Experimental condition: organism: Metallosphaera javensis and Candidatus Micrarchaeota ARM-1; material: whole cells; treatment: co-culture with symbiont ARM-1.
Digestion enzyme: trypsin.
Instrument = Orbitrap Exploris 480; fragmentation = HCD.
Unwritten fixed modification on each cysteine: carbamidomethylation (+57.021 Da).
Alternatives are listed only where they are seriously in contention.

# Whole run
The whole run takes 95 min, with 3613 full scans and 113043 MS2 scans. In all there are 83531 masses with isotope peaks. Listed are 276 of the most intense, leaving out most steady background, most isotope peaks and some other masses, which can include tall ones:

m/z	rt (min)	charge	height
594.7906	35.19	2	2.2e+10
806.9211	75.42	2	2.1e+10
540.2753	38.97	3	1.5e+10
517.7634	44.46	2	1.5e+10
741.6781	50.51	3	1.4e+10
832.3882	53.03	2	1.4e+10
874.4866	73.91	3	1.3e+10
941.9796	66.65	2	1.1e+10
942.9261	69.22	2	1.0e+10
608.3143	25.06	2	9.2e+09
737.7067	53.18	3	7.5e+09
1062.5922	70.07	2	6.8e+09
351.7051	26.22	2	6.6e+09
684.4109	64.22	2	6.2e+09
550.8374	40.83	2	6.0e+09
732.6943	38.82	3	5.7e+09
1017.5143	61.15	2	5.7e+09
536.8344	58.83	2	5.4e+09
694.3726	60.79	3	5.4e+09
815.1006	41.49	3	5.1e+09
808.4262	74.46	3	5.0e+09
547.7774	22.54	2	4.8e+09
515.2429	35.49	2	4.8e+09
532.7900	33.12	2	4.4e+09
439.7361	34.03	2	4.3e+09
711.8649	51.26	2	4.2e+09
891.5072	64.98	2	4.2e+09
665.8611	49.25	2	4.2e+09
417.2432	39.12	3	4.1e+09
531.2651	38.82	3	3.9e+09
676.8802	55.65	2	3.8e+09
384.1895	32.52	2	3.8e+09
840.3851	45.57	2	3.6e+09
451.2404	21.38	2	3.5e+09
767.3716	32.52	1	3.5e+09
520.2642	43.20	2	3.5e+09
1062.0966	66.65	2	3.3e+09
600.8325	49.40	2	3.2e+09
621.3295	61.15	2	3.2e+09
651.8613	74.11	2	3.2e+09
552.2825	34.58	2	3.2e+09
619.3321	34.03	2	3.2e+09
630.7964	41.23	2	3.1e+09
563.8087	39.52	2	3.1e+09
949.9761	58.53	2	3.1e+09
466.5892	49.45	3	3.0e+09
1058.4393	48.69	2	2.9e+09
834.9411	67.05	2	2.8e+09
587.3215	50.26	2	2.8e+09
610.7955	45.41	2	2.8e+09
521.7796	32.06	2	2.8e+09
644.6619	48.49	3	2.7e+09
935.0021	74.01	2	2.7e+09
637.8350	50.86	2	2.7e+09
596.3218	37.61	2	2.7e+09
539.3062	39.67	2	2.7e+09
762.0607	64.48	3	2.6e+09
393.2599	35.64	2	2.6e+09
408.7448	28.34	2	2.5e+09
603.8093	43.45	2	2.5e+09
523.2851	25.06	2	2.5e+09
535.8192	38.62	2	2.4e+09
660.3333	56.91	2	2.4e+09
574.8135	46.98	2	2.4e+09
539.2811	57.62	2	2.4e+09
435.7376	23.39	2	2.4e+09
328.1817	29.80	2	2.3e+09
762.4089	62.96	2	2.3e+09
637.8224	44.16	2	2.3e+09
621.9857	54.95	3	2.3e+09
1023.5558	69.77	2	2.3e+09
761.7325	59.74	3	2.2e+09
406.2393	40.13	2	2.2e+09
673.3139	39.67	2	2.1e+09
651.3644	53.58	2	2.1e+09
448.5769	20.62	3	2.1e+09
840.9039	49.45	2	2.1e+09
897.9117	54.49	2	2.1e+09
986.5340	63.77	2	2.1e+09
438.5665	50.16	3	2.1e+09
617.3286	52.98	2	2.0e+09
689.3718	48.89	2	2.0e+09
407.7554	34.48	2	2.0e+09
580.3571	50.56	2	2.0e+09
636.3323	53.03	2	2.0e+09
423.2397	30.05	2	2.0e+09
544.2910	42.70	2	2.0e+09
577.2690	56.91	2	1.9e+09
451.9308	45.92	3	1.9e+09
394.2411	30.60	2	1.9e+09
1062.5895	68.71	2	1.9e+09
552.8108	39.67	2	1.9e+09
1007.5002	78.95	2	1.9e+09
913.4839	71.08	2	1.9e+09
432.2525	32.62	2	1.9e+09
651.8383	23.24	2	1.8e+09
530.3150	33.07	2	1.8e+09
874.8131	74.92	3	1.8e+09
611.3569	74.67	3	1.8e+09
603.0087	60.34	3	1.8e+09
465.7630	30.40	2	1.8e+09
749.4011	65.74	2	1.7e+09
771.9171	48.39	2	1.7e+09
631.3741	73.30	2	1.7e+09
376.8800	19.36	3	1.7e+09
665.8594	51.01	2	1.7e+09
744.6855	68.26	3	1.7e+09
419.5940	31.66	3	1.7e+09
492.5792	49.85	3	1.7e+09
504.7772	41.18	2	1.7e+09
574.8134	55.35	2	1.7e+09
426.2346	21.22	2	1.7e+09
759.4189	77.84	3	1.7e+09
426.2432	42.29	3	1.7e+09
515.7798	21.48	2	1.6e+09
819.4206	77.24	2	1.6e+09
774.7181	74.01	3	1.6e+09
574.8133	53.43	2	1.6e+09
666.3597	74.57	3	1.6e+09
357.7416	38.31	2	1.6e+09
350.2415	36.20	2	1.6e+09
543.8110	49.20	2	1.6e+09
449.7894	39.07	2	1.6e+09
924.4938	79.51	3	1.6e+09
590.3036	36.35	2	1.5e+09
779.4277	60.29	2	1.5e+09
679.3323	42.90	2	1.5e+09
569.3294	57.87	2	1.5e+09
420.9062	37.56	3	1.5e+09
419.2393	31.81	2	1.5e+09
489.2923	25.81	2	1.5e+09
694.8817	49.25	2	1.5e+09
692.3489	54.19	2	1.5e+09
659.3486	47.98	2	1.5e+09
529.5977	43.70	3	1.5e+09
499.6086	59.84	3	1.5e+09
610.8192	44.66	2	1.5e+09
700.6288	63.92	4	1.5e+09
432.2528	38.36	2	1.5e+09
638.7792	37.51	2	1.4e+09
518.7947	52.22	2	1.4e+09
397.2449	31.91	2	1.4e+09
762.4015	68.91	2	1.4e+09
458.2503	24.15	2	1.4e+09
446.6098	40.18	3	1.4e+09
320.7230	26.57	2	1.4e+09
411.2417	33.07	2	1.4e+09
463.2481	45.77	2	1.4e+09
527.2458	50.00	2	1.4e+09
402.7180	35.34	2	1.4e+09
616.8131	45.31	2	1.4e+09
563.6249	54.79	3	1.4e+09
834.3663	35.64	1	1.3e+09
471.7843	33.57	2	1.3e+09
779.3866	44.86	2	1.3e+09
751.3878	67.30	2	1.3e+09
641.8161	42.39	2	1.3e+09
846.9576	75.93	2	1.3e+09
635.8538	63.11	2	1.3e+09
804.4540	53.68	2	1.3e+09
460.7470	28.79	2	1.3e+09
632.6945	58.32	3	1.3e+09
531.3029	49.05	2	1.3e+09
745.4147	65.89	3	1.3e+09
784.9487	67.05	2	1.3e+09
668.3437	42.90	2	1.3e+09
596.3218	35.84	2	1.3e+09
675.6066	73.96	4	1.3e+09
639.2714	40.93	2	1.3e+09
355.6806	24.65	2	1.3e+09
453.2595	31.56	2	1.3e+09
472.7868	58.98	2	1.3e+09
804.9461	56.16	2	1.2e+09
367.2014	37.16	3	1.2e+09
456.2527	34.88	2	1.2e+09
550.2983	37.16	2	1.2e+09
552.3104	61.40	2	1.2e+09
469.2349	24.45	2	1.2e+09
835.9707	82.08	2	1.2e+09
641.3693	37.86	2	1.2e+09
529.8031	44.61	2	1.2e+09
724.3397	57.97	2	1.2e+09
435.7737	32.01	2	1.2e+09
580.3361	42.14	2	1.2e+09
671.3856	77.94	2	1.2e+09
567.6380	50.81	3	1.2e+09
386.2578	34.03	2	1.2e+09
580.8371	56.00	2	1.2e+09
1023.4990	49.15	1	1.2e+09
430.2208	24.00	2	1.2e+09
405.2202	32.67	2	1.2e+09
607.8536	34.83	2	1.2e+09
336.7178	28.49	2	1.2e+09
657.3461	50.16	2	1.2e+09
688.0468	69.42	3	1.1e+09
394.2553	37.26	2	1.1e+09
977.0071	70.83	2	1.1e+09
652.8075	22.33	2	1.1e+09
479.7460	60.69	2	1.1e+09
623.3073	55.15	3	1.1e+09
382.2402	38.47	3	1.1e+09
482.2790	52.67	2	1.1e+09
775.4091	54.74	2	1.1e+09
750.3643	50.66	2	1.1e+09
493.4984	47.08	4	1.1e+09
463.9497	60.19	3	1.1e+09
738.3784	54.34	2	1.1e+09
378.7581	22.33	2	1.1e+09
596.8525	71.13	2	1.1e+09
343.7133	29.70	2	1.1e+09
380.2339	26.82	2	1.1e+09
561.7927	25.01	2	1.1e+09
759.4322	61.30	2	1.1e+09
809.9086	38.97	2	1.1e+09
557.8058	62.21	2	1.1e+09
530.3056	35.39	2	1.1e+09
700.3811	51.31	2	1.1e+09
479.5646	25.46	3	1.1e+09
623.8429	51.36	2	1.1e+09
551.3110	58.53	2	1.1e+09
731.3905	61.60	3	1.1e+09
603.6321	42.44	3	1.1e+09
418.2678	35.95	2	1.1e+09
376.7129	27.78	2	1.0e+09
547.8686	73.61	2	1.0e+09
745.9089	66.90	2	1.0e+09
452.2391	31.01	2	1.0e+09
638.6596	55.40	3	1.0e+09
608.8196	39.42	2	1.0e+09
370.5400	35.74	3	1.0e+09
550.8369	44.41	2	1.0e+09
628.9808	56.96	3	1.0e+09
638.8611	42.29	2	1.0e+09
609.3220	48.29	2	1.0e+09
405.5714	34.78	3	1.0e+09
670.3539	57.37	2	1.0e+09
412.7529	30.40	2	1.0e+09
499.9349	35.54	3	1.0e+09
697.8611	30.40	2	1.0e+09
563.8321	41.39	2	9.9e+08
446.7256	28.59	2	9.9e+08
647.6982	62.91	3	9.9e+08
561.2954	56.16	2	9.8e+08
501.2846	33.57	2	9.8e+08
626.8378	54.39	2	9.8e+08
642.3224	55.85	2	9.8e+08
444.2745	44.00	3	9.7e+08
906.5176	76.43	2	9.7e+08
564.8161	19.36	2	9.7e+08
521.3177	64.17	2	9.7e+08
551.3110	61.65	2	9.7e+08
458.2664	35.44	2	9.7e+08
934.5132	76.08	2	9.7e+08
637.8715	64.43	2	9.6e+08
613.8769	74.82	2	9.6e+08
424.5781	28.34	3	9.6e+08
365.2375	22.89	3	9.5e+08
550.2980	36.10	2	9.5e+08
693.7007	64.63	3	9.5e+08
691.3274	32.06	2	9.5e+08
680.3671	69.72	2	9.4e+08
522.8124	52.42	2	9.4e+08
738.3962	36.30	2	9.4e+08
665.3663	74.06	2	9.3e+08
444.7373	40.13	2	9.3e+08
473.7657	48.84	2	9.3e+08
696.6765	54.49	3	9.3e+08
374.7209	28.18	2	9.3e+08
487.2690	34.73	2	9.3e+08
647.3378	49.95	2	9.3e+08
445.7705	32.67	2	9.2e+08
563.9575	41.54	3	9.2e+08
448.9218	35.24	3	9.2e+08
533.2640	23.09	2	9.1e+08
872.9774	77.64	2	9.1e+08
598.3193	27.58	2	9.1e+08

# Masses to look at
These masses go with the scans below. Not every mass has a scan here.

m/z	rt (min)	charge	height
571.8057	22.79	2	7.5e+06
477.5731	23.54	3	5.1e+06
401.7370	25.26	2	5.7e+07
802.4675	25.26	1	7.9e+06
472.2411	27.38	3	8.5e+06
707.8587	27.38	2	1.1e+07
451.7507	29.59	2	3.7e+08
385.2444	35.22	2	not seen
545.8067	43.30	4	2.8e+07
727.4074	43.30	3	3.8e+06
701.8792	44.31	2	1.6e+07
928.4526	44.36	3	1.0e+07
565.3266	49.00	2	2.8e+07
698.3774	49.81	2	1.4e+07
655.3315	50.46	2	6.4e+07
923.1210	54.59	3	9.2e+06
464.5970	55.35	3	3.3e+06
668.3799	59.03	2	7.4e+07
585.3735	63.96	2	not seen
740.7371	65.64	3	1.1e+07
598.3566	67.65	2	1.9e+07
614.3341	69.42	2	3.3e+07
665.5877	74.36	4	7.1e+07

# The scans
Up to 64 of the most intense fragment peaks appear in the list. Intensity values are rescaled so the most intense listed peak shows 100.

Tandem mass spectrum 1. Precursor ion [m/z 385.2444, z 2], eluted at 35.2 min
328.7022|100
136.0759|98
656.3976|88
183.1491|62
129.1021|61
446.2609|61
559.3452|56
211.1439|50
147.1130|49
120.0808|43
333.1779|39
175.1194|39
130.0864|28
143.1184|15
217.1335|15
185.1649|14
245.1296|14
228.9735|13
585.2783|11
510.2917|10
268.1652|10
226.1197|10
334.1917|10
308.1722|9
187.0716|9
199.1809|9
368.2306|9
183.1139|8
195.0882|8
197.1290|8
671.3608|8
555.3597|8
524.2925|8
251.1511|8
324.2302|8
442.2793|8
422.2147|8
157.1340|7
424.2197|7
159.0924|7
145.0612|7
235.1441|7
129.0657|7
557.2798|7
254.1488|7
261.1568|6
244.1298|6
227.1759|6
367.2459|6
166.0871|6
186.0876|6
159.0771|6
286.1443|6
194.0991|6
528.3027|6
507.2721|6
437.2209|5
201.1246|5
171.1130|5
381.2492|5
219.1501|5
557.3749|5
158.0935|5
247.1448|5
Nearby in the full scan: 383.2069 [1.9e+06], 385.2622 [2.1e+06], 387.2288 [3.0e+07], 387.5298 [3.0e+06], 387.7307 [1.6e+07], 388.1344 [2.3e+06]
Peak labels:
mz,ion
147.1130,y1 +K
333.1779,y3 +GE
446.2609,y4 +I
559.3452,y5 +L
656.3976,y6 +P
328.7022,y6++
211.1439,b2 +IP
324.2302,b3 +L
129.1021,y1-H2O
130.0864,y1-NH3
183.1491,a2
143.1184,IG-CO internal
159.0771,GE-CO internal
171.1130,IG internal
187.0716,GE internal
199.1809,LI-CO internal
227.1759,LI internal
381.2492,PLIG internal
510.2917,PLIGE internal
Suggested sequence: IPLIGEK
Match confidence: 95%
Next best: nothing close

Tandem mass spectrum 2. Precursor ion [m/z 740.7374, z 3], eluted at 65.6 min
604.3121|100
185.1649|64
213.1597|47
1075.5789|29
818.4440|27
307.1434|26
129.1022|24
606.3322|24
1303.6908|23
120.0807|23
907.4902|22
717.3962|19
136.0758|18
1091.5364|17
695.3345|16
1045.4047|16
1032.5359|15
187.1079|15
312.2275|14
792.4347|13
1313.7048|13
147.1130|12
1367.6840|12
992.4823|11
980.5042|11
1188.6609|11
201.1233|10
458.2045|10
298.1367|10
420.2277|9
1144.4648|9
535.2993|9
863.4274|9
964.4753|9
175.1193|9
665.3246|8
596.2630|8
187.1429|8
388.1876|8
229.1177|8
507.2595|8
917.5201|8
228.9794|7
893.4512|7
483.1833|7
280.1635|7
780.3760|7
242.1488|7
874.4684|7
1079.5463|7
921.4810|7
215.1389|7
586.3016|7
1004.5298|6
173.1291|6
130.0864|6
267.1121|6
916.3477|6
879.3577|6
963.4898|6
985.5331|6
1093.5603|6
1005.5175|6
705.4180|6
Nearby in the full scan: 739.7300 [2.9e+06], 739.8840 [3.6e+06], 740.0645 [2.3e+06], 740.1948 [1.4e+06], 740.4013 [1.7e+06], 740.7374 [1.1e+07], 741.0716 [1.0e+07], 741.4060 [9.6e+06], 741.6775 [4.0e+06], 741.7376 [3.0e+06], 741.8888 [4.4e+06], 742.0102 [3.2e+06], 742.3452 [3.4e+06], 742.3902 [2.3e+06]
Peak labels:
mz,ion
147.1130,y1 +K
307.1434,y2 +C
420.2277,y3 +L
507.2595,y4 +S
604.3121,y5 +P
717.3962,y6 +L
818.4440,y7 +T
917.5201,y8 +V
1032.5359,y9 +D
1313.7048,y12 +PAI
213.1597,b2 +LV
312.2275,b3 +V
907.4902,b8
1075.5789,b10 +PA
1188.6609,b11 +I
1303.6908,b12 +D
129.1022,y1-H2O
130.0864,y1-NH3
586.3016,y5-H2O
185.1649,a2
173.1291,VT-CO internal
187.1429,LT-CO internal
201.1233,VT internal
215.1389,LT internal
229.1177,ID internal
458.2045,PSLC internal
483.1833,TDHE internal
Suggested sequence: LVVLTDHEPAIDVTLPSLCK
Match confidence: 99%
Next best: nothing close

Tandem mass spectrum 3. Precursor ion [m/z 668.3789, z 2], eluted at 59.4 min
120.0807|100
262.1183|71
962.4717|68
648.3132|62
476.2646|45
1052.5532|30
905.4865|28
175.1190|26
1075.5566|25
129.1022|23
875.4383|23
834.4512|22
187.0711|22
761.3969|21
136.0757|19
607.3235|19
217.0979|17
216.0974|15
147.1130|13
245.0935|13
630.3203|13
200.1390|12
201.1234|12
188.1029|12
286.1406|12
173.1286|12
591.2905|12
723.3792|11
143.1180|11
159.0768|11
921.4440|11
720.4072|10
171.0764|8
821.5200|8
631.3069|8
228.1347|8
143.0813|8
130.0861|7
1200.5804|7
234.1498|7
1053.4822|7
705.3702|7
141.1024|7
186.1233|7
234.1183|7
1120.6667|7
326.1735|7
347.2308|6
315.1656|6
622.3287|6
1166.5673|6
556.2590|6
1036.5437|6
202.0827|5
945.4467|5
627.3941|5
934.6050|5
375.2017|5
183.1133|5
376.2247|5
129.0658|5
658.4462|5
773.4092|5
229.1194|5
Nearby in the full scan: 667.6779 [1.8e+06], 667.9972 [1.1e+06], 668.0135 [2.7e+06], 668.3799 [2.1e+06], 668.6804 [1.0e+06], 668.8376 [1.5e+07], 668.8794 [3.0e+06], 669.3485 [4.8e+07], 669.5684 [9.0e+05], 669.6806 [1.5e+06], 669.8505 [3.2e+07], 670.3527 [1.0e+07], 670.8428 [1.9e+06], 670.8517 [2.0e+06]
Peak labels:
mz,ion
147.1130,y1 +K
347.2308,y3 +IS
658.4462,y6 +VLV
821.5200,y7 +Y
934.6050,y8 +L
1120.6667,y10 +GE
216.0974,b2 +NT
129.1022,y1-H2O
130.0861,y1-NH3
188.1029,a2
136.0757,Imm-Y
Suggested sequence: NTGELYVLVISK
Match confidence: 90%
Next best: nothing close

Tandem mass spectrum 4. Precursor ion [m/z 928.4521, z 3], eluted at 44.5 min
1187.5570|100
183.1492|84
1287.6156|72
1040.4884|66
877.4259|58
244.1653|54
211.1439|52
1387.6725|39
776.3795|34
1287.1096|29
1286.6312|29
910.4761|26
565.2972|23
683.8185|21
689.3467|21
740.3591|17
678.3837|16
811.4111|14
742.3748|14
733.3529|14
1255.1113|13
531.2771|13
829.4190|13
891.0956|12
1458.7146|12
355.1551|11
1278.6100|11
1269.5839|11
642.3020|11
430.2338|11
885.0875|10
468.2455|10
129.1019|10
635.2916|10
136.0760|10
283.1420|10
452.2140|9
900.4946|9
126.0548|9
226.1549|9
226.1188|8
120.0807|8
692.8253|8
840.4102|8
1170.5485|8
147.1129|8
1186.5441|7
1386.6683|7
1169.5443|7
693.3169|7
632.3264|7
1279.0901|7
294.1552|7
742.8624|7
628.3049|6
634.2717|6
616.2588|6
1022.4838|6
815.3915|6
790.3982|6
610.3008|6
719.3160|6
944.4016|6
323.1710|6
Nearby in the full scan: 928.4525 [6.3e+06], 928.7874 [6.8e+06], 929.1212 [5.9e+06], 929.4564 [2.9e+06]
Peak labels:
mz,ion
147.1129,y1 +K
244.1653,y2 +P
430.2338,y4 +GE
531.2771,y5 +T
632.3264,y6 +T
689.3467,y7 +G
776.3795,y8 +S
877.4259,y9 +T
1040.4884,y10 +Y
1187.5570,y11 +F
1286.6312,y12 +V
1387.6725,y13 +T
1458.7146,y14 +A
1287.1096,y23++
211.1439,b2 +LP
565.2972,b5 +PQE
678.3837,b6 +I
129.1019,y1-H2O
226.1549,y2-H2O
1022.4838,y10-H2O
1169.5443,y11-H2O
1255.1113,y23-CH4SO++
740.3591,b13-H2O++
183.1492,a2
226.1188,PQ internal
323.1710,PPQ internal
452.2140,PPQE internal
468.2455,PQEI internal
120.0807,Imm-F
136.0760,Imm-Y
1170.5485,y11-H2O M+1
1287.6156,y23++ M+1
Suggested sequence: LPPQEIKEDM[Oxidation]QATVFYTSGTTGEPK
Match confidence: 99%
Next best: nothing close

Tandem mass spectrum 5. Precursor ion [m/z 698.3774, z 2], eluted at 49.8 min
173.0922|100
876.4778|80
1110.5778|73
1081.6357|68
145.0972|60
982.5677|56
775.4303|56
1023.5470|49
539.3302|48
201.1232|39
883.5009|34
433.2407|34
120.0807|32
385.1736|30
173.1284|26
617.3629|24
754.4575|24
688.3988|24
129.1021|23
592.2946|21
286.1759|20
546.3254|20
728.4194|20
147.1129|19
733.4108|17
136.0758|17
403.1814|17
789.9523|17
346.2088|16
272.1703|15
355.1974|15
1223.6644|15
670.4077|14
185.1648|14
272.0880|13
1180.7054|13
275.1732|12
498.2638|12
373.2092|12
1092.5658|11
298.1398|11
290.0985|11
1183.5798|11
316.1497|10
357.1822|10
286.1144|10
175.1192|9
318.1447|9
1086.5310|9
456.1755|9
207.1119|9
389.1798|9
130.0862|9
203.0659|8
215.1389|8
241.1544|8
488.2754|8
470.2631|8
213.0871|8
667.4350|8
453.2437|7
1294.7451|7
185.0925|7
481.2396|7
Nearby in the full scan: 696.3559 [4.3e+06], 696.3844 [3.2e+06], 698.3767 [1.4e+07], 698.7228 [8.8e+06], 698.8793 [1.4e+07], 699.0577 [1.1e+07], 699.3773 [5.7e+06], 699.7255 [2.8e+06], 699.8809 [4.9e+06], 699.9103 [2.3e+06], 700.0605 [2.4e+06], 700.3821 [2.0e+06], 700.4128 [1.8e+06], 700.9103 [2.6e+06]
Peak labels:
mz,ion
147.1129,y1 +K
275.1732,y3 +GA
346.2088,y4 +A
433.2407,y5 +S
546.3254,y6 +L
617.3629,y7 +A
688.3988,y8 +A
775.4303,y9 +S
876.4778,y10 +T
1023.5470,y11 +F
1110.5778,y12 +S
1223.6644,y13 +L
173.0922,b2 +TA
286.1759,b3 +L
373.2092,b4 +S
129.1021,y1-H2O
130.0862,y1-NH3
201.1232,y2-NH3
1092.5658,y12-H2O
355.1974,b4-H2O
145.0972,a2
120.0807,Imm-F
Suggested sequence: TALSFTSAALSAGAK
Match confidence: 99%
Next best: nothing close

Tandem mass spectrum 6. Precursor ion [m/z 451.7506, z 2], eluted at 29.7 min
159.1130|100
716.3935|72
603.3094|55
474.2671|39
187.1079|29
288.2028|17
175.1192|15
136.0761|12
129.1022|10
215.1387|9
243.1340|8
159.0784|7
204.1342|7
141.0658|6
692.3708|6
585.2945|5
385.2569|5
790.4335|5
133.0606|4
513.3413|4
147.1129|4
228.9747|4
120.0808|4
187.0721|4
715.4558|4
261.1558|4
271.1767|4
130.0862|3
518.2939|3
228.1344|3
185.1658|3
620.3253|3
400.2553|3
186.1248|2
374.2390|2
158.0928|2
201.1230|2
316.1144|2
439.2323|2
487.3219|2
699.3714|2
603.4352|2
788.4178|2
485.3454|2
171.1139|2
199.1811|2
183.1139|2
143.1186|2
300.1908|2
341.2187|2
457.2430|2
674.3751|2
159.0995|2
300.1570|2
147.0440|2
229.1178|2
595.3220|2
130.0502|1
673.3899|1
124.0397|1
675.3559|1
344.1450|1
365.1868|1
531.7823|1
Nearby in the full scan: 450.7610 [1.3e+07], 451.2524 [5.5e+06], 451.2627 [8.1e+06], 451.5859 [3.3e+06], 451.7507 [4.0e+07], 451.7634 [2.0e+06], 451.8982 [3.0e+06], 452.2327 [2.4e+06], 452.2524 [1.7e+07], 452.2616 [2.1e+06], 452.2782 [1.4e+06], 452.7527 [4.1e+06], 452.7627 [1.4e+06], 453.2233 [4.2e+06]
Peak labels:
mz,ion
175.1192,y1 +R
288.2028,y2 +L
474.2671,y4 +GE
603.3094,y5 +E
716.3935,y6 +I
187.1079,b2 +SV
300.1908,b3 +I
158.0928,y1-NH3
271.1767,y2-NH3
457.2430,y4-NH3
585.2945,y5-H2O
699.3714,y6-NH3
159.1130,a2
187.0721,EG internal
215.1387,IE-CO internal
243.1340,IE internal
300.1570,IEG internal
316.1144,EGE internal
Suggested sequence: SVIEGELR
Match confidence: 75%
Next best: nothing close

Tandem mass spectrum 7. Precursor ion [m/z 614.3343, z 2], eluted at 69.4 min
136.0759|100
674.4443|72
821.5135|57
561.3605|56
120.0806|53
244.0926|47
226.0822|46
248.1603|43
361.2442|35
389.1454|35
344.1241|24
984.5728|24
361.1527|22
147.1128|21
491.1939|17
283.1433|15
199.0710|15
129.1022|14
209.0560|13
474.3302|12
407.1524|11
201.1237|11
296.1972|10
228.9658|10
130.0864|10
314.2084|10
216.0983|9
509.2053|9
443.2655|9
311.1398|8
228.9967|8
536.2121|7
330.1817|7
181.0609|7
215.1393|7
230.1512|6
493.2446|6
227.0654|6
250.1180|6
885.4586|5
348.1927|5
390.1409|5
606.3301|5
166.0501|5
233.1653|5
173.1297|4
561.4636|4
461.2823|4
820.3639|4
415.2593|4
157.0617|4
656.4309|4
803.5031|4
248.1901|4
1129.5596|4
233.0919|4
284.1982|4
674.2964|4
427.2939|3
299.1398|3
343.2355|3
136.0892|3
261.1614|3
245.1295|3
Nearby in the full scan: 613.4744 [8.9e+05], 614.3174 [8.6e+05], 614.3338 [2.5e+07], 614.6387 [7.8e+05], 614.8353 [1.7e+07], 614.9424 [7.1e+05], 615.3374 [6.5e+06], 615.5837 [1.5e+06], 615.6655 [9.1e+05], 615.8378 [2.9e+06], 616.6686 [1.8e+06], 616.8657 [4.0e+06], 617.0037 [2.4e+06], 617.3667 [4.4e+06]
Peak labels:
mz,ion
147.1128,y1 +K
248.1603,y2 +T
361.2442,y3 +L
474.3302,y4 +I
561.3605,y5 +S
674.4443,y6 +L
821.5135,y7 +F
984.5728,y8 +Y
244.0926,b2 +EN
407.1524,b3 +Y
129.1022,y1-H2O
130.0864,y1-NH3
230.1512,y2-H2O
343.2355,y3-H2O
656.4309,y6-H2O
803.5031,y7-H2O
226.0822,b2-H2O
227.0654,b2-NH3
389.1454,b3-H2O
536.2121,b4-H2O
216.0983,a2
173.1297,LS-CO internal
201.1237,LS internal
215.1393,LT internal
233.1653,FL-CO internal
261.1614,FL internal
283.1433,YF-CO internal
296.1972,LSI-H2O internal
311.1398,YF internal
314.2084,LSI internal
330.1817,FLS-H2O internal
348.1927,FLS internal
427.2939,LSIL internal
120.0806,Imm-F
136.0759,Imm-Y
Suggested sequence: ENYFLSILTK
Match confidence: 99%
Next best: nothing close

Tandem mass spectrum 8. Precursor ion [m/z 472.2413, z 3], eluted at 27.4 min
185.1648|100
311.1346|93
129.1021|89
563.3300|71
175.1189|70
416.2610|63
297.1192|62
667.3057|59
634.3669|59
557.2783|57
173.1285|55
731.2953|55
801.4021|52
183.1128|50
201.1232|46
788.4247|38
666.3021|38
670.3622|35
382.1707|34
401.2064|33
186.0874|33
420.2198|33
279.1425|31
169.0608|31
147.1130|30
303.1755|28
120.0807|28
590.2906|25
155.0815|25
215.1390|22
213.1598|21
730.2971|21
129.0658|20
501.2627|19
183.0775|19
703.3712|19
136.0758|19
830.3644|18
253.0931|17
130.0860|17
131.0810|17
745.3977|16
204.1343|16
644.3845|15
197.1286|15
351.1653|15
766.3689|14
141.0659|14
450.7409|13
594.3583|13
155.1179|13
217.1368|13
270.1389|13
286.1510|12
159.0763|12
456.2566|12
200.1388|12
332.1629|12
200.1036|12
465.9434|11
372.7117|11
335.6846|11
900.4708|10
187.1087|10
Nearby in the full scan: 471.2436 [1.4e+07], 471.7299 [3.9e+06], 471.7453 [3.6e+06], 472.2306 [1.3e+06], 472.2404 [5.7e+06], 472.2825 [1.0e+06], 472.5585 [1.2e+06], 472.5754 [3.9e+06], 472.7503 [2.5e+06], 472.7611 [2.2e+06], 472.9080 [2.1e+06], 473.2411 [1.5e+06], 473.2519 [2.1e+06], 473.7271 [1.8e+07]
Peak labels: no assignments
Suggested sequence: unidentified

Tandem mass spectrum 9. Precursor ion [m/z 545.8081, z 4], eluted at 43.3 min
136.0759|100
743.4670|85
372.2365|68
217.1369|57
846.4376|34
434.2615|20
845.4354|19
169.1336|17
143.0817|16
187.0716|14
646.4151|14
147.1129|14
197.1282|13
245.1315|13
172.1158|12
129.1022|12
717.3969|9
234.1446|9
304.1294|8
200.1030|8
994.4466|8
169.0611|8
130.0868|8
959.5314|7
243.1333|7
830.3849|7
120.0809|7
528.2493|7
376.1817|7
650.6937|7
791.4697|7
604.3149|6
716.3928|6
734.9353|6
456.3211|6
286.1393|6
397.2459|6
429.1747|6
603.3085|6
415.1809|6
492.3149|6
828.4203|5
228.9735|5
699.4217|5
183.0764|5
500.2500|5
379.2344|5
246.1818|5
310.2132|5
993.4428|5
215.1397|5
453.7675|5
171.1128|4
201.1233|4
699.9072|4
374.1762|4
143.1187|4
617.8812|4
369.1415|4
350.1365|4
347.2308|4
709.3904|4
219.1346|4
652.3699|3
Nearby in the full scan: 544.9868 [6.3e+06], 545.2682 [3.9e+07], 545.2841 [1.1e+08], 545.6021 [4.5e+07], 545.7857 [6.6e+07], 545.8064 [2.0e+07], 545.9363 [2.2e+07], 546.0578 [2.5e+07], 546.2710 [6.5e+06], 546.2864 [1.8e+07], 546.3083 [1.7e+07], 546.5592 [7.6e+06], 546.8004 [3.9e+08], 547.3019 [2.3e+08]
Peak labels:
mz,ion
147.1129,y1 +K
246.1818,y2 +V
456.3211,y4 +PL
617.8812,y11++
699.4217,y12++ +Y
734.9353,y13++ +A
791.4697,y14++ +L
143.0817,b2 +AA
129.1022,y1-H2O
130.0868,y1-NH3
310.2132,VPL internal
136.0759,Imm-Y
Suggested sequence: AAAQEQLAYHATKLEVPLVK
Match confidence: 90%
Next best: nothing close

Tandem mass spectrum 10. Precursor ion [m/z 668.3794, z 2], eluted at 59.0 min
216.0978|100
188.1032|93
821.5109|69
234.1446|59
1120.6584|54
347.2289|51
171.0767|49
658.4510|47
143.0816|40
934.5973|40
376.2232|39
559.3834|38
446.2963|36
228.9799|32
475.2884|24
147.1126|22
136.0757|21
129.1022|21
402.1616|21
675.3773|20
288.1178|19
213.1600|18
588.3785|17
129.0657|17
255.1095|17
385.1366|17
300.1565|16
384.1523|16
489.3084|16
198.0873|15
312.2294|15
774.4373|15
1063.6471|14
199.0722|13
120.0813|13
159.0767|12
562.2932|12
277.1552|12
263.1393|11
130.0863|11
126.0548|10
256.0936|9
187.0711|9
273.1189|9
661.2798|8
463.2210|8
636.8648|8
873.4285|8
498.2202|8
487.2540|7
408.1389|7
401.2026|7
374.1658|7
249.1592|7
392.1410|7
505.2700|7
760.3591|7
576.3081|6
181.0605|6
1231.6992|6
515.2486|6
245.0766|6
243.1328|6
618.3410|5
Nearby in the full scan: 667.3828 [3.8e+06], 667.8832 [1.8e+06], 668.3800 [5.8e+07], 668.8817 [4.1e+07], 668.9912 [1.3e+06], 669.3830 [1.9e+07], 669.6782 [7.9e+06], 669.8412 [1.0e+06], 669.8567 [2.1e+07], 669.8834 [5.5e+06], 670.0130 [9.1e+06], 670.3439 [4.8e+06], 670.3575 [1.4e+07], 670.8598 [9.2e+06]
The same precursor as scan 3 and at about the same time. Recurring here: scan 3's b2, y1, y3, y6, y7, y8 and y10.
Peak labels:
mz,ion
147.1126,y1 +K
234.1446,y2 +S
347.2289,y3 +I
446.2963,y4 +V
559.3834,y5 +L
658.4510,y6 +V
821.5109,y7 +Y
934.5973,y8 +L
1063.6471,y9 +E
1120.6584,y10 +G
216.0978,b2 +NT
273.1189,b3 +G
402.1616,b4 +E
515.2486,b5 +L
129.1022,y1-H2O
130.0863,y1-NH3
198.0873,b2-H2O
199.0722,b2-NH3
255.1095,b3-H2O
256.0936,b3-NH3
384.1523,b4-H2O
385.1366,b4-NH3
498.2202,b5-NH3
661.2798,b6-NH3
873.4285,b8-NH3
188.1032,a2
374.1658,a4
487.2540,a5
159.0767,TG internal
187.0711,GE internal
213.1600,VL internal
243.1328,EL internal
249.1592,LY-CO internal
263.1393,YV internal
277.1552,LY internal
288.1178,TGE internal
300.1565,GEL internal
312.2294,VLV internal
376.2232,LYV internal
401.2026,TGEL internal
463.2210,GELY internal
475.2884,YVLV internal
489.3084,LYVL internal
136.0757,Imm-Y
Suggested sequence: NTGELYVLVISK
Match confidence: 99%
Next best: nothing close

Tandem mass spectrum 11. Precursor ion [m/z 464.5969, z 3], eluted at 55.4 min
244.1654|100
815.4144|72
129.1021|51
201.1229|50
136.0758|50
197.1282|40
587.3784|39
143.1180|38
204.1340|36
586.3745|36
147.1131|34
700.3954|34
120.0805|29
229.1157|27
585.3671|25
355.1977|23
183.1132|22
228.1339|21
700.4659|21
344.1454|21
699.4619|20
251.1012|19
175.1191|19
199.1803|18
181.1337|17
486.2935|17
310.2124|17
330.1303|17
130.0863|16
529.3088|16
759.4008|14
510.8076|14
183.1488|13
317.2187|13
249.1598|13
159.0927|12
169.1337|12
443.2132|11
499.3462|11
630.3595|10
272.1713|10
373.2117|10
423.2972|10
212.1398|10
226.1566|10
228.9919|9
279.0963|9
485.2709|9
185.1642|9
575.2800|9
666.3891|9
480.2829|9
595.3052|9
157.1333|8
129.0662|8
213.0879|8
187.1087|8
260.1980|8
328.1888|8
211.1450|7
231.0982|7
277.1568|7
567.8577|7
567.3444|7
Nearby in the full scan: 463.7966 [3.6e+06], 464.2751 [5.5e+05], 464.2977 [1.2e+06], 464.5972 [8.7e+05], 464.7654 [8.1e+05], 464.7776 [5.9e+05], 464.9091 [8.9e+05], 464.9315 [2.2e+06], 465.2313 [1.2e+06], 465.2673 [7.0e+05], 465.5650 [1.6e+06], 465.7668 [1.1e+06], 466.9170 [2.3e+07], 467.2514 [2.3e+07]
Peak labels:
mz,ion
147.1131,y1 +K
204.1340,y2 +G
317.2187,y3 +I
480.2829,y4 +Y
595.3052,y5 +D
510.8076,y9++
567.3444,y10++ +L
443.2132,b4
129.1021,y1-H2O
130.0863,y1-NH3
187.1087,y2-NH3
666.3891,b6-H2O
231.0982,a2
136.0758,Imm-Y
Suggested sequence: EELAK[Methyl]VLDYIGK
Match confidence: 85%
Next best: nothing close

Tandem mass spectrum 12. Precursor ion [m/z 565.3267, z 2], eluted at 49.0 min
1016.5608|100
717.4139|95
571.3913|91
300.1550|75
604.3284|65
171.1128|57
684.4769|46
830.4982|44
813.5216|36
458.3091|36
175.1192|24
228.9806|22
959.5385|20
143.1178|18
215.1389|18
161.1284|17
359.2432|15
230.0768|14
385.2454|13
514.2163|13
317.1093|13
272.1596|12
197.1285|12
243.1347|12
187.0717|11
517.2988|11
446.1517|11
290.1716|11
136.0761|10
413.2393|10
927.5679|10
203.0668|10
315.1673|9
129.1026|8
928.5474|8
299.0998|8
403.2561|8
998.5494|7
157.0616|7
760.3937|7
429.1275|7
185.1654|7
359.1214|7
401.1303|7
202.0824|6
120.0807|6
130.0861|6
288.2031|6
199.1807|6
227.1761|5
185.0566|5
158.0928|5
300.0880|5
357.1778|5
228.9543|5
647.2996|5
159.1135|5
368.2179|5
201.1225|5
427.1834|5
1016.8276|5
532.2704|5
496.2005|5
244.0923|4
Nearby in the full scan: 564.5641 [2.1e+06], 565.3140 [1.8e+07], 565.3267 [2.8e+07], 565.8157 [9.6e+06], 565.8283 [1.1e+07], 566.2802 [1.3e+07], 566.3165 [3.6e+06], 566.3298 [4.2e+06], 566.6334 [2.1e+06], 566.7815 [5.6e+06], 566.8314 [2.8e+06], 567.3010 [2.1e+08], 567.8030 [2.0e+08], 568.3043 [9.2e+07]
Peak labels:
mz,ion
161.1284,y1 +K[Methyl]
290.1716,y2 +E
403.2561,y3 +L
517.2988,y4 +N
604.3284,y5 +S
717.4139,y6 +L
830.4982,y7 +I
959.5385,y8 +E
1016.5608,y9 +G
171.1128,b2 +IG
300.1550,b3 +E
413.2393,b4 +I
385.2454,y3-H2O
998.5494,y9-H2O
143.1178,a2
272.1596,a3
187.0717,GE internal
199.1807,IL-CO internal
201.1225,LS internal
202.0824,SN internal
215.1389,EI-CO internal
227.1761,IL internal
243.1347,EI internal
315.1673,LSN internal
357.1778,NLE internal
Suggested sequence: IGEILSNLEK[Methyl]
Match confidence: 80%
Next best: IGEILSNLE[Methyl]K (10%)

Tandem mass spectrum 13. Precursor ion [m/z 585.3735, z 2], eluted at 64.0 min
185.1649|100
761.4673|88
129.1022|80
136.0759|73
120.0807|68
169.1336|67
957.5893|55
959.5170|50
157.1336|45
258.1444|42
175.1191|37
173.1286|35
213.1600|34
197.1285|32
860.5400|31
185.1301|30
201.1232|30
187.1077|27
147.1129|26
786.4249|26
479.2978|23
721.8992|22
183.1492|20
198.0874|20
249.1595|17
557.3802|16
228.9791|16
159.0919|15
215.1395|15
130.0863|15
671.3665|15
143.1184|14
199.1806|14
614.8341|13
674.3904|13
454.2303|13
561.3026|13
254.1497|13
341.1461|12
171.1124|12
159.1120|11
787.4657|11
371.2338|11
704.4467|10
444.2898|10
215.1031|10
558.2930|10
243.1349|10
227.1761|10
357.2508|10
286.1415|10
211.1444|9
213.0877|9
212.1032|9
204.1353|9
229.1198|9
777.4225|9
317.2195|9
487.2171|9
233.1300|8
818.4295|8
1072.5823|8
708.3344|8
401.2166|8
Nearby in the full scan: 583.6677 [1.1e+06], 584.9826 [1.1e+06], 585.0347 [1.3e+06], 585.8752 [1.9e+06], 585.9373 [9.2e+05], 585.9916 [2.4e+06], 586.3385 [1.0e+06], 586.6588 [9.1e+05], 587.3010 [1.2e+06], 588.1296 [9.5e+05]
Peak labels:
mz,ion
175.1191,y1 +R
444.2898,y4 +VVA
557.3802,y5 +I
704.4467,y6 +F
761.4673,y7 +G
860.5400,y8 +V
957.5893,y9 +P
479.2978,y9++
213.1600,b2 +VI
185.1649,a2
254.1497,PVG internal
401.2166,PVGF internal
120.0807,Imm-F
Suggested sequence: VIPVGFIVVAR
Match confidence: 99%
Next best: nothing close

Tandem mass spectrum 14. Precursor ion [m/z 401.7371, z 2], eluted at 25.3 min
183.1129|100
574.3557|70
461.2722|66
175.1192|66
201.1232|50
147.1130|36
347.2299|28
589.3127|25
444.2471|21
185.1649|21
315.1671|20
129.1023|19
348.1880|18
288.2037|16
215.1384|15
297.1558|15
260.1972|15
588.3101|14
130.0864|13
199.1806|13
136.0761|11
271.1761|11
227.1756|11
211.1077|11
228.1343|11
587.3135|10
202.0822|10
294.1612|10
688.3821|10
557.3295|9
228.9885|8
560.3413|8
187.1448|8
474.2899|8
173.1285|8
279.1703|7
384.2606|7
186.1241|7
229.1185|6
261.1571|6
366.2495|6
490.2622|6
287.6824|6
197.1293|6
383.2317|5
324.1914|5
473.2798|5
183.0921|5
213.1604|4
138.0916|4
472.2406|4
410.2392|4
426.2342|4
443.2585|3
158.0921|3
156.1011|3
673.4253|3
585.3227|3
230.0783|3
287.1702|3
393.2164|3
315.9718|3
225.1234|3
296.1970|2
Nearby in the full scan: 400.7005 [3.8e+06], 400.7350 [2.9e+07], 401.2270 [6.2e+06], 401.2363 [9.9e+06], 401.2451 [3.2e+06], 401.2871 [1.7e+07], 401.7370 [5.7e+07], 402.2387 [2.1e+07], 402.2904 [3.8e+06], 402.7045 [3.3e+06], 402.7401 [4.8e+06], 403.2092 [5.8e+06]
Peak labels:
mz,ion
147.1130,y1 +K
260.1972,y2 +I
347.2299,y3 +S
461.2722,y4 +N
574.3557,y5 +L
287.6824,y5++
673.4253,y6 +V
229.1185,b2 +EV
129.1023,y1-H2O
130.0864,y1-NH3
443.2585,y4-H2O
444.2471,y4-NH3
557.3295,y5-NH3
279.1703,y5-NH3++
211.1077,b2-H2O
324.1914,b3-H2O
201.1232,a2
297.1558,LNS-H2O internal
315.1671,LNS internal
Suggested sequence: EVLNSIK
Match confidence: 95%
Next best: nothing close

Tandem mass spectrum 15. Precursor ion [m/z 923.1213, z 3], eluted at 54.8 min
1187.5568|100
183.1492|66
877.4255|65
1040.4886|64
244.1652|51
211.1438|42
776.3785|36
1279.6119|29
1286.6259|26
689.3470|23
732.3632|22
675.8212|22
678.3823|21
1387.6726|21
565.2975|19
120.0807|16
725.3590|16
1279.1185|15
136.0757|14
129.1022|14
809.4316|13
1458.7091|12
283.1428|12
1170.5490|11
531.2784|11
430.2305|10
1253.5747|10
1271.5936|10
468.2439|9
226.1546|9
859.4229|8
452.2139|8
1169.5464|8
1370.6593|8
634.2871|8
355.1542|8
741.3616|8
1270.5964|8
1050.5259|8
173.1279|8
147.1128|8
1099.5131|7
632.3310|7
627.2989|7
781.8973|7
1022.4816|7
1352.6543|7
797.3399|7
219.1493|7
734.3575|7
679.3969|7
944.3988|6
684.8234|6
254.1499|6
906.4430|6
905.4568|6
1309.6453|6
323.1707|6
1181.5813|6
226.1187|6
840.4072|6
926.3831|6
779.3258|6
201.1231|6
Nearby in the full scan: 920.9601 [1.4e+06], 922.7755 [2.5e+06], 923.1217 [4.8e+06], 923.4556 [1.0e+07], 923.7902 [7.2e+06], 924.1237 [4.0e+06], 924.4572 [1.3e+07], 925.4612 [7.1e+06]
Relative to scan 4, the neutral mass is about 15.99 Da lighter. Recurring here: scan 4's y7, y8, y9, y10, y11, y12, y13 and y14. Moved by the same mass, divided by the ion's charge: scan 4's y23++ to 1279.1185.
Peak labels:
mz,ion
147.1128,y1 +K
244.1652,y2 +P
430.2305,y4 +GE
531.2784,y5 +T
632.3310,y6 +T
689.3470,y7 +G
776.3785,y8 +S
877.4255,y9 +T
1040.4886,y10 +Y
1187.5568,y11 +F
1286.6259,y12 +V
1387.6726,y13 +T
1458.7091,y14 +A
1279.1185,y23++
211.1438,b2 +LP
565.2975,b5 +PQE
678.3823,b6 +I
1181.5813,b10
1309.6453,b11 +Q
741.3616,b13++ +AT
129.1022,y1-H2O
226.1546,y2-H2O
1022.4816,y10-H2O
1270.5964,y23-NH3++
732.3632,b13-H2O++
781.8973,b14-H2O++
183.1492,a2
173.1279,TV-CO internal
201.1231,TV internal
226.1187,PQ internal
323.1707,PPQ internal
452.2139,PPQE internal
468.2439,PQEI internal
120.0807,Imm-F
136.0757,Imm-Y
1279.6119,y23++ M+1
Suggested sequence: LPPQEIKEDMQATVFYTSGTTGEPK
Match confidence: 99%
Next best: nothing close

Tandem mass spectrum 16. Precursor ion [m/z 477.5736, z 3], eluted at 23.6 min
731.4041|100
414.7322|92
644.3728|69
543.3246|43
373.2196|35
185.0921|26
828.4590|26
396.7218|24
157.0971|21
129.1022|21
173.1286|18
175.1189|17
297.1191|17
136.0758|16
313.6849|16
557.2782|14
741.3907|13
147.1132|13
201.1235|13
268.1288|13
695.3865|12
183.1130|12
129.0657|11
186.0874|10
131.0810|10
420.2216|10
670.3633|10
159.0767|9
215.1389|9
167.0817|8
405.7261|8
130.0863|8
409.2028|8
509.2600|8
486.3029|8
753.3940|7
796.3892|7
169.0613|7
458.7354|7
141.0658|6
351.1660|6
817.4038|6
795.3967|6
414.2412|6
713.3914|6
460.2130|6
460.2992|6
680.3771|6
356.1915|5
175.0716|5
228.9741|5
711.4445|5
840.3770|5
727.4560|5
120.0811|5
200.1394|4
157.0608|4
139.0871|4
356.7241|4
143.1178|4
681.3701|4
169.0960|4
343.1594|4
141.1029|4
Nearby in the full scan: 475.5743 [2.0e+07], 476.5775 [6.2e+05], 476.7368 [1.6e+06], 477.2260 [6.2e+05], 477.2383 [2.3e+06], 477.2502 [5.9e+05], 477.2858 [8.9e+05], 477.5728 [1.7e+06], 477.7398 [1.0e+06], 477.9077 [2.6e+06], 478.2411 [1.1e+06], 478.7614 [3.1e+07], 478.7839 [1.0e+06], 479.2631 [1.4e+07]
Peak labels: no assignments
Suggested sequence: unknown

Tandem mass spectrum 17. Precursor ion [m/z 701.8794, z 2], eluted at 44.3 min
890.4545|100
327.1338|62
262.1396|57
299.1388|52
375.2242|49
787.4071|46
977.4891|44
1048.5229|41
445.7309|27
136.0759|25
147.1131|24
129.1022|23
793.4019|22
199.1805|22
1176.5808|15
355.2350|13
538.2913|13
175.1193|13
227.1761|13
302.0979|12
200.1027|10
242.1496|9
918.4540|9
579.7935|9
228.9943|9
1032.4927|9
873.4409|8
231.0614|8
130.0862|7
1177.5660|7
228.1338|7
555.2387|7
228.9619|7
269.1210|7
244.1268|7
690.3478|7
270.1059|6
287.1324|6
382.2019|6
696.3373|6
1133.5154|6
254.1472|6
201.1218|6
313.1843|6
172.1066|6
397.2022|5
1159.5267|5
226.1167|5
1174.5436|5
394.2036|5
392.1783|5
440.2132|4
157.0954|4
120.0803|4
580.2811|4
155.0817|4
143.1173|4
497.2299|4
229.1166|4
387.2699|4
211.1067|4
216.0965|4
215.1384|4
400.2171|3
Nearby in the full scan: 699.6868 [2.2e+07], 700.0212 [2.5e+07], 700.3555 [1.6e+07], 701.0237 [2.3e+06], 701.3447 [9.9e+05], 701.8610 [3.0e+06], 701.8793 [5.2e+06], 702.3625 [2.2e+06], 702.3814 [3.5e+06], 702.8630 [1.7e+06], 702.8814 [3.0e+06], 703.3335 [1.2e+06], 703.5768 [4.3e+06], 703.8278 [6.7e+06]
Peak labels:
mz,ion
175.1193,y1 +R
696.3373,y6
793.4019,y7 +P
397.2022,y7++
890.4545,y8 +P
445.7309,y8++
977.4891,y9 +S
1048.5229,y10 +A
1176.5808,y11 +Q
227.1761,b2 +IL
355.2350,b3 +Q
873.4409,y8-NH3
579.7935,y11-H2O++
580.2811,y11-NH3++
199.1805,a2
287.1324,QAS internal
313.1843,LQA internal
400.2171,LQAS internal
136.0759,Imm-Y
Suggested sequence: ILQASPPGYAVMR
Match confidence: 99%
Next best: nothing close

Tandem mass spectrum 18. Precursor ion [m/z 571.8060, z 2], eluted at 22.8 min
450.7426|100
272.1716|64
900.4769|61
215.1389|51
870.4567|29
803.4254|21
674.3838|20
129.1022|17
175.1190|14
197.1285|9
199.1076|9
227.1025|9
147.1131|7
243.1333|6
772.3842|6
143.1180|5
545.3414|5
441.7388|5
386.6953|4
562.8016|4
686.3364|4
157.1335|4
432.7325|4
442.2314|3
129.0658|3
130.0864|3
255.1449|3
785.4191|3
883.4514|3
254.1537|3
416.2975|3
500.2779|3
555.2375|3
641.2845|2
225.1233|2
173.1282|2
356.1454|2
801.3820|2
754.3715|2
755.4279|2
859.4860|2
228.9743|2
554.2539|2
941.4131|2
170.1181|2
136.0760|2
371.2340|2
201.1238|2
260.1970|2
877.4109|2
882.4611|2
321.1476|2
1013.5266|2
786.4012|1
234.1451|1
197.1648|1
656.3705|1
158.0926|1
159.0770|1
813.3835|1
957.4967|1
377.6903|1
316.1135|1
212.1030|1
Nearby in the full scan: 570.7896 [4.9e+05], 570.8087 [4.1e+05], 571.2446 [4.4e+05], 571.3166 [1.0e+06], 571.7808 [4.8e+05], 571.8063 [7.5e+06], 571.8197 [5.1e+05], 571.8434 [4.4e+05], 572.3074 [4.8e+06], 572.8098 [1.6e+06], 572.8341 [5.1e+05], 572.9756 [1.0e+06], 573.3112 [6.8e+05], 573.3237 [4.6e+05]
Peak labels:
mz,ion
147.1131,y1 +K
416.2975,y3 +R[Methyl]V
545.3414,y4 +E
674.3838,y5 +E
803.4254,y6 +E
900.4769,y7 +P
450.7426,y7++
243.1333,b2 +EI
129.1022,y1-H2O
130.0864,y1-NH3
656.3705,y5-H2O
785.4191,y6-H2O
786.4012,y6-NH3
882.4611,y7-H2O
883.4514,y7-NH3
441.7388,y7-H2O++
442.2314,y7-NH3++
225.1233,b2-H2O
215.1389,a2
562.8016,precursor-H2O++
199.1076,PE-CO internal
227.1025,PE internal
356.1454,PEE internal
754.3715,PEEER[Methyl]V internal
Suggested sequence: EIPEEER[Methyl]VK
Match confidence: 65%
Next best: EIPEEE[Methyl]RVK (5%)

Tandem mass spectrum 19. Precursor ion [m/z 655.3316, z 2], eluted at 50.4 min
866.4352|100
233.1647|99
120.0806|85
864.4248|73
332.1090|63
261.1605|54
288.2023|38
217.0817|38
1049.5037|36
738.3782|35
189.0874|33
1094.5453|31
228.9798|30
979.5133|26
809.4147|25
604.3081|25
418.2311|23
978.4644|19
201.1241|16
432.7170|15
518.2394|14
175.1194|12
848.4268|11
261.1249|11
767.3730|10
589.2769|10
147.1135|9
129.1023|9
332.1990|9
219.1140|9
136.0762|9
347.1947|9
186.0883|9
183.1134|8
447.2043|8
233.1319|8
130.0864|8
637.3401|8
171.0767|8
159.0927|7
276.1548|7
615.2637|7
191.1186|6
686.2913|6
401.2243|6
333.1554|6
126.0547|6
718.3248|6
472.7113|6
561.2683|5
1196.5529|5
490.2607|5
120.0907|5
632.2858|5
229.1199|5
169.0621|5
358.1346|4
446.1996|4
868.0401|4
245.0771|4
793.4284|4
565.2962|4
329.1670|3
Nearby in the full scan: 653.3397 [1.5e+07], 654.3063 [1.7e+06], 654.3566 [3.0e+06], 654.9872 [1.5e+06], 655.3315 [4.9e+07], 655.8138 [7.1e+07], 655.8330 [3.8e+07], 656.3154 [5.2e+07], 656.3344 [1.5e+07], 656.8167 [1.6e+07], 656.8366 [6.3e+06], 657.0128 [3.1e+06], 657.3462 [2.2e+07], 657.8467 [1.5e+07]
Peak labels:
mz,ion
147.1135,y1 +K
276.1548,y2 +E
347.1947,y3 +A
418.2311,y4 +A
604.3081,y5 +W
767.3730,y6 +Y
864.4248,y7 +P
432.7170,y7++
978.4644,y8 +N
1049.5037,y9 +A
261.1605,b2 +LF
332.1990,b3 +A
129.1023,y1-H2O
130.0864,y1-NH3
233.1647,a2
186.0883,AN internal
191.1186,FA-CO internal
219.1140,FA internal
261.1249,PY internal
333.1554,FAN internal
447.2043,PYW internal
518.2394,PYWA internal
589.2769,PYWAA internal
718.3248,PYWAAE internal
120.0806,Imm-F
136.0762,Imm-Y
159.0927,Imm-W
Suggested sequence: LFANPYWAAEK
Match confidence: 99%
Next best: nothing close

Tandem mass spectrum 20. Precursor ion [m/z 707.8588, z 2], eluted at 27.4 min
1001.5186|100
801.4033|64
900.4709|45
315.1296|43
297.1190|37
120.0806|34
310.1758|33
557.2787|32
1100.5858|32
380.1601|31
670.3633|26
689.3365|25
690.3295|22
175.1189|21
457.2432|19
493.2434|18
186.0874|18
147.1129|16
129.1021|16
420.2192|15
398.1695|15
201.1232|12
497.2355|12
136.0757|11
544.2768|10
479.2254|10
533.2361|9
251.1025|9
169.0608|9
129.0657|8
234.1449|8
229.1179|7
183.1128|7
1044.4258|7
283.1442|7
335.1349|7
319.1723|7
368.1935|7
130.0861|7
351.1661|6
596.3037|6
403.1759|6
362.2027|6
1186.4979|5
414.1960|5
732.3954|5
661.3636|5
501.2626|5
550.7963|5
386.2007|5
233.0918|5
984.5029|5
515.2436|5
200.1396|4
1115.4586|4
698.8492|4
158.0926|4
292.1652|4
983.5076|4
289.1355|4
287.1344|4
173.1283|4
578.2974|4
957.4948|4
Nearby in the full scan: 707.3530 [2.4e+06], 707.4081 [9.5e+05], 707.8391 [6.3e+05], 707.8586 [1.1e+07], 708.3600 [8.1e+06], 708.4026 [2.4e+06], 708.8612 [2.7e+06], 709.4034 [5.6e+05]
Peak labels: no assignments
Suggested sequence: no reliable match

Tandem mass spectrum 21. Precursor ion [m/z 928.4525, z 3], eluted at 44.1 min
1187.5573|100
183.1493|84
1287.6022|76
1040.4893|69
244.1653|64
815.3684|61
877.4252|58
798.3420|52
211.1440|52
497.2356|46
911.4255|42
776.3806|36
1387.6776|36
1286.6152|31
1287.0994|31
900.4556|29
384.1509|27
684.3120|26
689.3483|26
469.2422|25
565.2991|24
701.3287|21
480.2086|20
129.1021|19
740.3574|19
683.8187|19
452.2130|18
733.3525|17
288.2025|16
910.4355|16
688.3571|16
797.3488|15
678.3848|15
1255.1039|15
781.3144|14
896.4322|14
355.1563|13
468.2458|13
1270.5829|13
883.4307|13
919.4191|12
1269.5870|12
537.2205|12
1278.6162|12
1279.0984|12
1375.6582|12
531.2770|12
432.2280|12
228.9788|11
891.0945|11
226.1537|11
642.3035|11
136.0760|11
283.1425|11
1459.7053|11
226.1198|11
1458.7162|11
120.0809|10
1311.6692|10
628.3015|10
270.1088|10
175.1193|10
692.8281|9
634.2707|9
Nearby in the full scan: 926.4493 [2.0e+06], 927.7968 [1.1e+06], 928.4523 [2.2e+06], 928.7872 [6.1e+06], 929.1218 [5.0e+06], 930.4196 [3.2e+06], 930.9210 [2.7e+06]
Same precursor as scan 4 and at about the same time. Recurring here: scan 4's y8, y9, y10, y11, y12, y13, y14 and y23++.
Peak labels:
mz,ion
244.1653,y2 +PK
531.2770,y5 +TGE
689.3483,y7 +GT
776.3806,y8 +S
877.4252,y9 +T
1040.4893,y10 +Y
1187.5573,y11 +F
1286.6152,y12 +V
1387.6776,y13 +T
1458.7162,y14 +A
1287.0994,y23++
211.1440,b2 +LP
565.2991,b5 +PQE
678.3848,b6 +I
1270.5829,b23++
129.1021,y1-H2O
226.1537,y2-H2O
1269.5870,y12-NH3
1255.1039,y23-CH4SO++
1278.6162,y23-NH3++
740.3574,b13-H2O++
183.1493,a2
226.1198,PQ internal
452.2130,PPQE internal
468.2458,PQEI internal
120.0809,Imm-F
136.0760,Imm-Y
1287.6022,y23++ M+1
Suggested sequence: LPPQEIKEDM[Oxidation]QATVFYTSGTTGEPK
Match confidence: 99%
Next best: nothing close

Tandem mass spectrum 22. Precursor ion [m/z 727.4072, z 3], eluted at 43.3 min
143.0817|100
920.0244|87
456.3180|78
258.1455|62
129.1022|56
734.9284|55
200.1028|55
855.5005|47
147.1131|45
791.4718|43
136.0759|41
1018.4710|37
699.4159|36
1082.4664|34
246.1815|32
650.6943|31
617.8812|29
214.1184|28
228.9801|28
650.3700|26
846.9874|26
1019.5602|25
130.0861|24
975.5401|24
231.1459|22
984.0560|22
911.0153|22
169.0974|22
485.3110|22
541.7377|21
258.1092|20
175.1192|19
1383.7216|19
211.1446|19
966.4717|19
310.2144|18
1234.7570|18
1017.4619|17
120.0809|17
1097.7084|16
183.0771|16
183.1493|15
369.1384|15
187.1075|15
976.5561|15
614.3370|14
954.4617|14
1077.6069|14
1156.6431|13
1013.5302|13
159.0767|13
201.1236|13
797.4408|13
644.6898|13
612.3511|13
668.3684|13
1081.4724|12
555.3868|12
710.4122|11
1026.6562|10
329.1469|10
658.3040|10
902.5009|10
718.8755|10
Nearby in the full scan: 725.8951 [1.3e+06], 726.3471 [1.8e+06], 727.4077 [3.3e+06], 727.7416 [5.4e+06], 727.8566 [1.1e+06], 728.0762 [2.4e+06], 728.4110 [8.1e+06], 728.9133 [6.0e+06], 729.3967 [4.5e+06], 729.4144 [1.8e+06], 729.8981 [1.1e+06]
Same neutral mass as scan 9, in a different charge state and at about the same time. Shared peaks include that scan's b2, y1, y2, y4, y11++, y12++, y13++ and y14++.
Peak labels:
mz,ion
147.1131,y1 +K
246.1815,y2 +V
456.3180,y4 +PL
555.3868,y5 +V
1026.6562,y9
1234.7570,y11 +HA
617.8812,y11++
699.4159,y12++ +Y
734.9284,y13++ +A
791.4718,y14++ +L
855.5005,y15++ +Q
920.0244,y16++ +E
984.0560,y17++ +Q
1019.5602,y18++ +A
143.0817,b2 +AA
214.1184,b3 +A
129.1022,y1-H2O
130.0861,y1-NH3
846.9874,y15-NH3++
911.0153,y16-H2O++
975.5401,y17-NH3++
183.1493,PL-CO internal
200.1028,AQ internal
211.1446,PL internal
258.1092,QE internal
310.2144,VPL internal
329.1469,AQE internal
136.0759,Imm-Y
Suggested sequence: AAAQEQLAYHATKLEVPLVK
Match confidence: 99%
Next best: nothing close

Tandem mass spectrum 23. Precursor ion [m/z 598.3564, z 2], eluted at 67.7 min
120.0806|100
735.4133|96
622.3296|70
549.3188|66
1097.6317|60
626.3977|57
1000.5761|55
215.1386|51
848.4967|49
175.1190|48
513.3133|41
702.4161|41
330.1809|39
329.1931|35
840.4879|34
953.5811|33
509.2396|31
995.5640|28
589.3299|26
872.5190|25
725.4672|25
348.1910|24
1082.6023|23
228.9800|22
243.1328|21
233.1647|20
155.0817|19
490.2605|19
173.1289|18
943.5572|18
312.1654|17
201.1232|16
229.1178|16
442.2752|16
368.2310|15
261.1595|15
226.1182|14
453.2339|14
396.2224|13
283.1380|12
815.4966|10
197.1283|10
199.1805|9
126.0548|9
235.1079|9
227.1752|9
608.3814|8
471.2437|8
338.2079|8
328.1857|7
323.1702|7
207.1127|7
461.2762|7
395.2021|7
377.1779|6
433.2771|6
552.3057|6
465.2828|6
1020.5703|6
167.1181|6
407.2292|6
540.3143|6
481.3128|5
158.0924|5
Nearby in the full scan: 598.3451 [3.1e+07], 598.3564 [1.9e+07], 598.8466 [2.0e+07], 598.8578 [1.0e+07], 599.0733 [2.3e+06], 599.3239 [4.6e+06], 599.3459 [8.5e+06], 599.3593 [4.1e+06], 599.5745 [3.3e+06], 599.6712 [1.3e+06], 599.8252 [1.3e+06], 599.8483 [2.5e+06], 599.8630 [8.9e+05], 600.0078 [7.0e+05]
Peak labels:
mz,ion
175.1190,y1 +R
329.1931,y3 +PG
442.2752,y4 +I
513.3133,y5 +A
626.3977,y6 +L
725.4672,y7 +V
840.4879,y8 +D
953.5811,y9 +L
243.1328,b2 +EI
471.2437,b4 +LD
158.0924,y1-NH3
312.1654,y3-NH3
338.2079,b3-H2O
453.2339,b4-H2O
552.3057,b5-H2O
215.1386,a2
328.1857,LDV internal
Suggested sequence: EILDVLAIPGR
Match confidence: 99%
Next best: nothing close

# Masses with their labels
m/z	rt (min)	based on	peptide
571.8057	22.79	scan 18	EIPEEER[Methyl]VK (uncertain)
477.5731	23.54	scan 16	unknown
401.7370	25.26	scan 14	EVLNSIK
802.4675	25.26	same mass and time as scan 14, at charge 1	EVLNSIK
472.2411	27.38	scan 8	unknown
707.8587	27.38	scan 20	unknown
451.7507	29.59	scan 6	SVIEGELR (uncertain)
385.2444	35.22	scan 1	IPLIGEK
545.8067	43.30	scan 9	AAAQEQLAYHATKLEVPLVK
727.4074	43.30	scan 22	AAAQEQLAYHATKLEVPLVK
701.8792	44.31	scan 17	ILQASPPGYAVMR
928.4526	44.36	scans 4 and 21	LPPQEIKEDM[Oxidation]QATVFYTSGTTGEPK
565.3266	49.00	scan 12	IGEILSNLEK[Methyl] (site uncertain)
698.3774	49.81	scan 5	TALSFTSAALSAGAK
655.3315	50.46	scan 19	LFANPYWAAEK
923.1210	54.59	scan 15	LPPQEIKEDMQATVFYTSGTTGEPK
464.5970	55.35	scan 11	EELAK[Methyl]VLDYIGK
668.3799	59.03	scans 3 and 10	NTGELYVLVISK
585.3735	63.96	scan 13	VIPVGFIVVAR
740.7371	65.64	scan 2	LVVLTDHEPAIDVTLPSLCK
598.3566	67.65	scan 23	EILDVLAIPGR
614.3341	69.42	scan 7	ENYFLSILTK
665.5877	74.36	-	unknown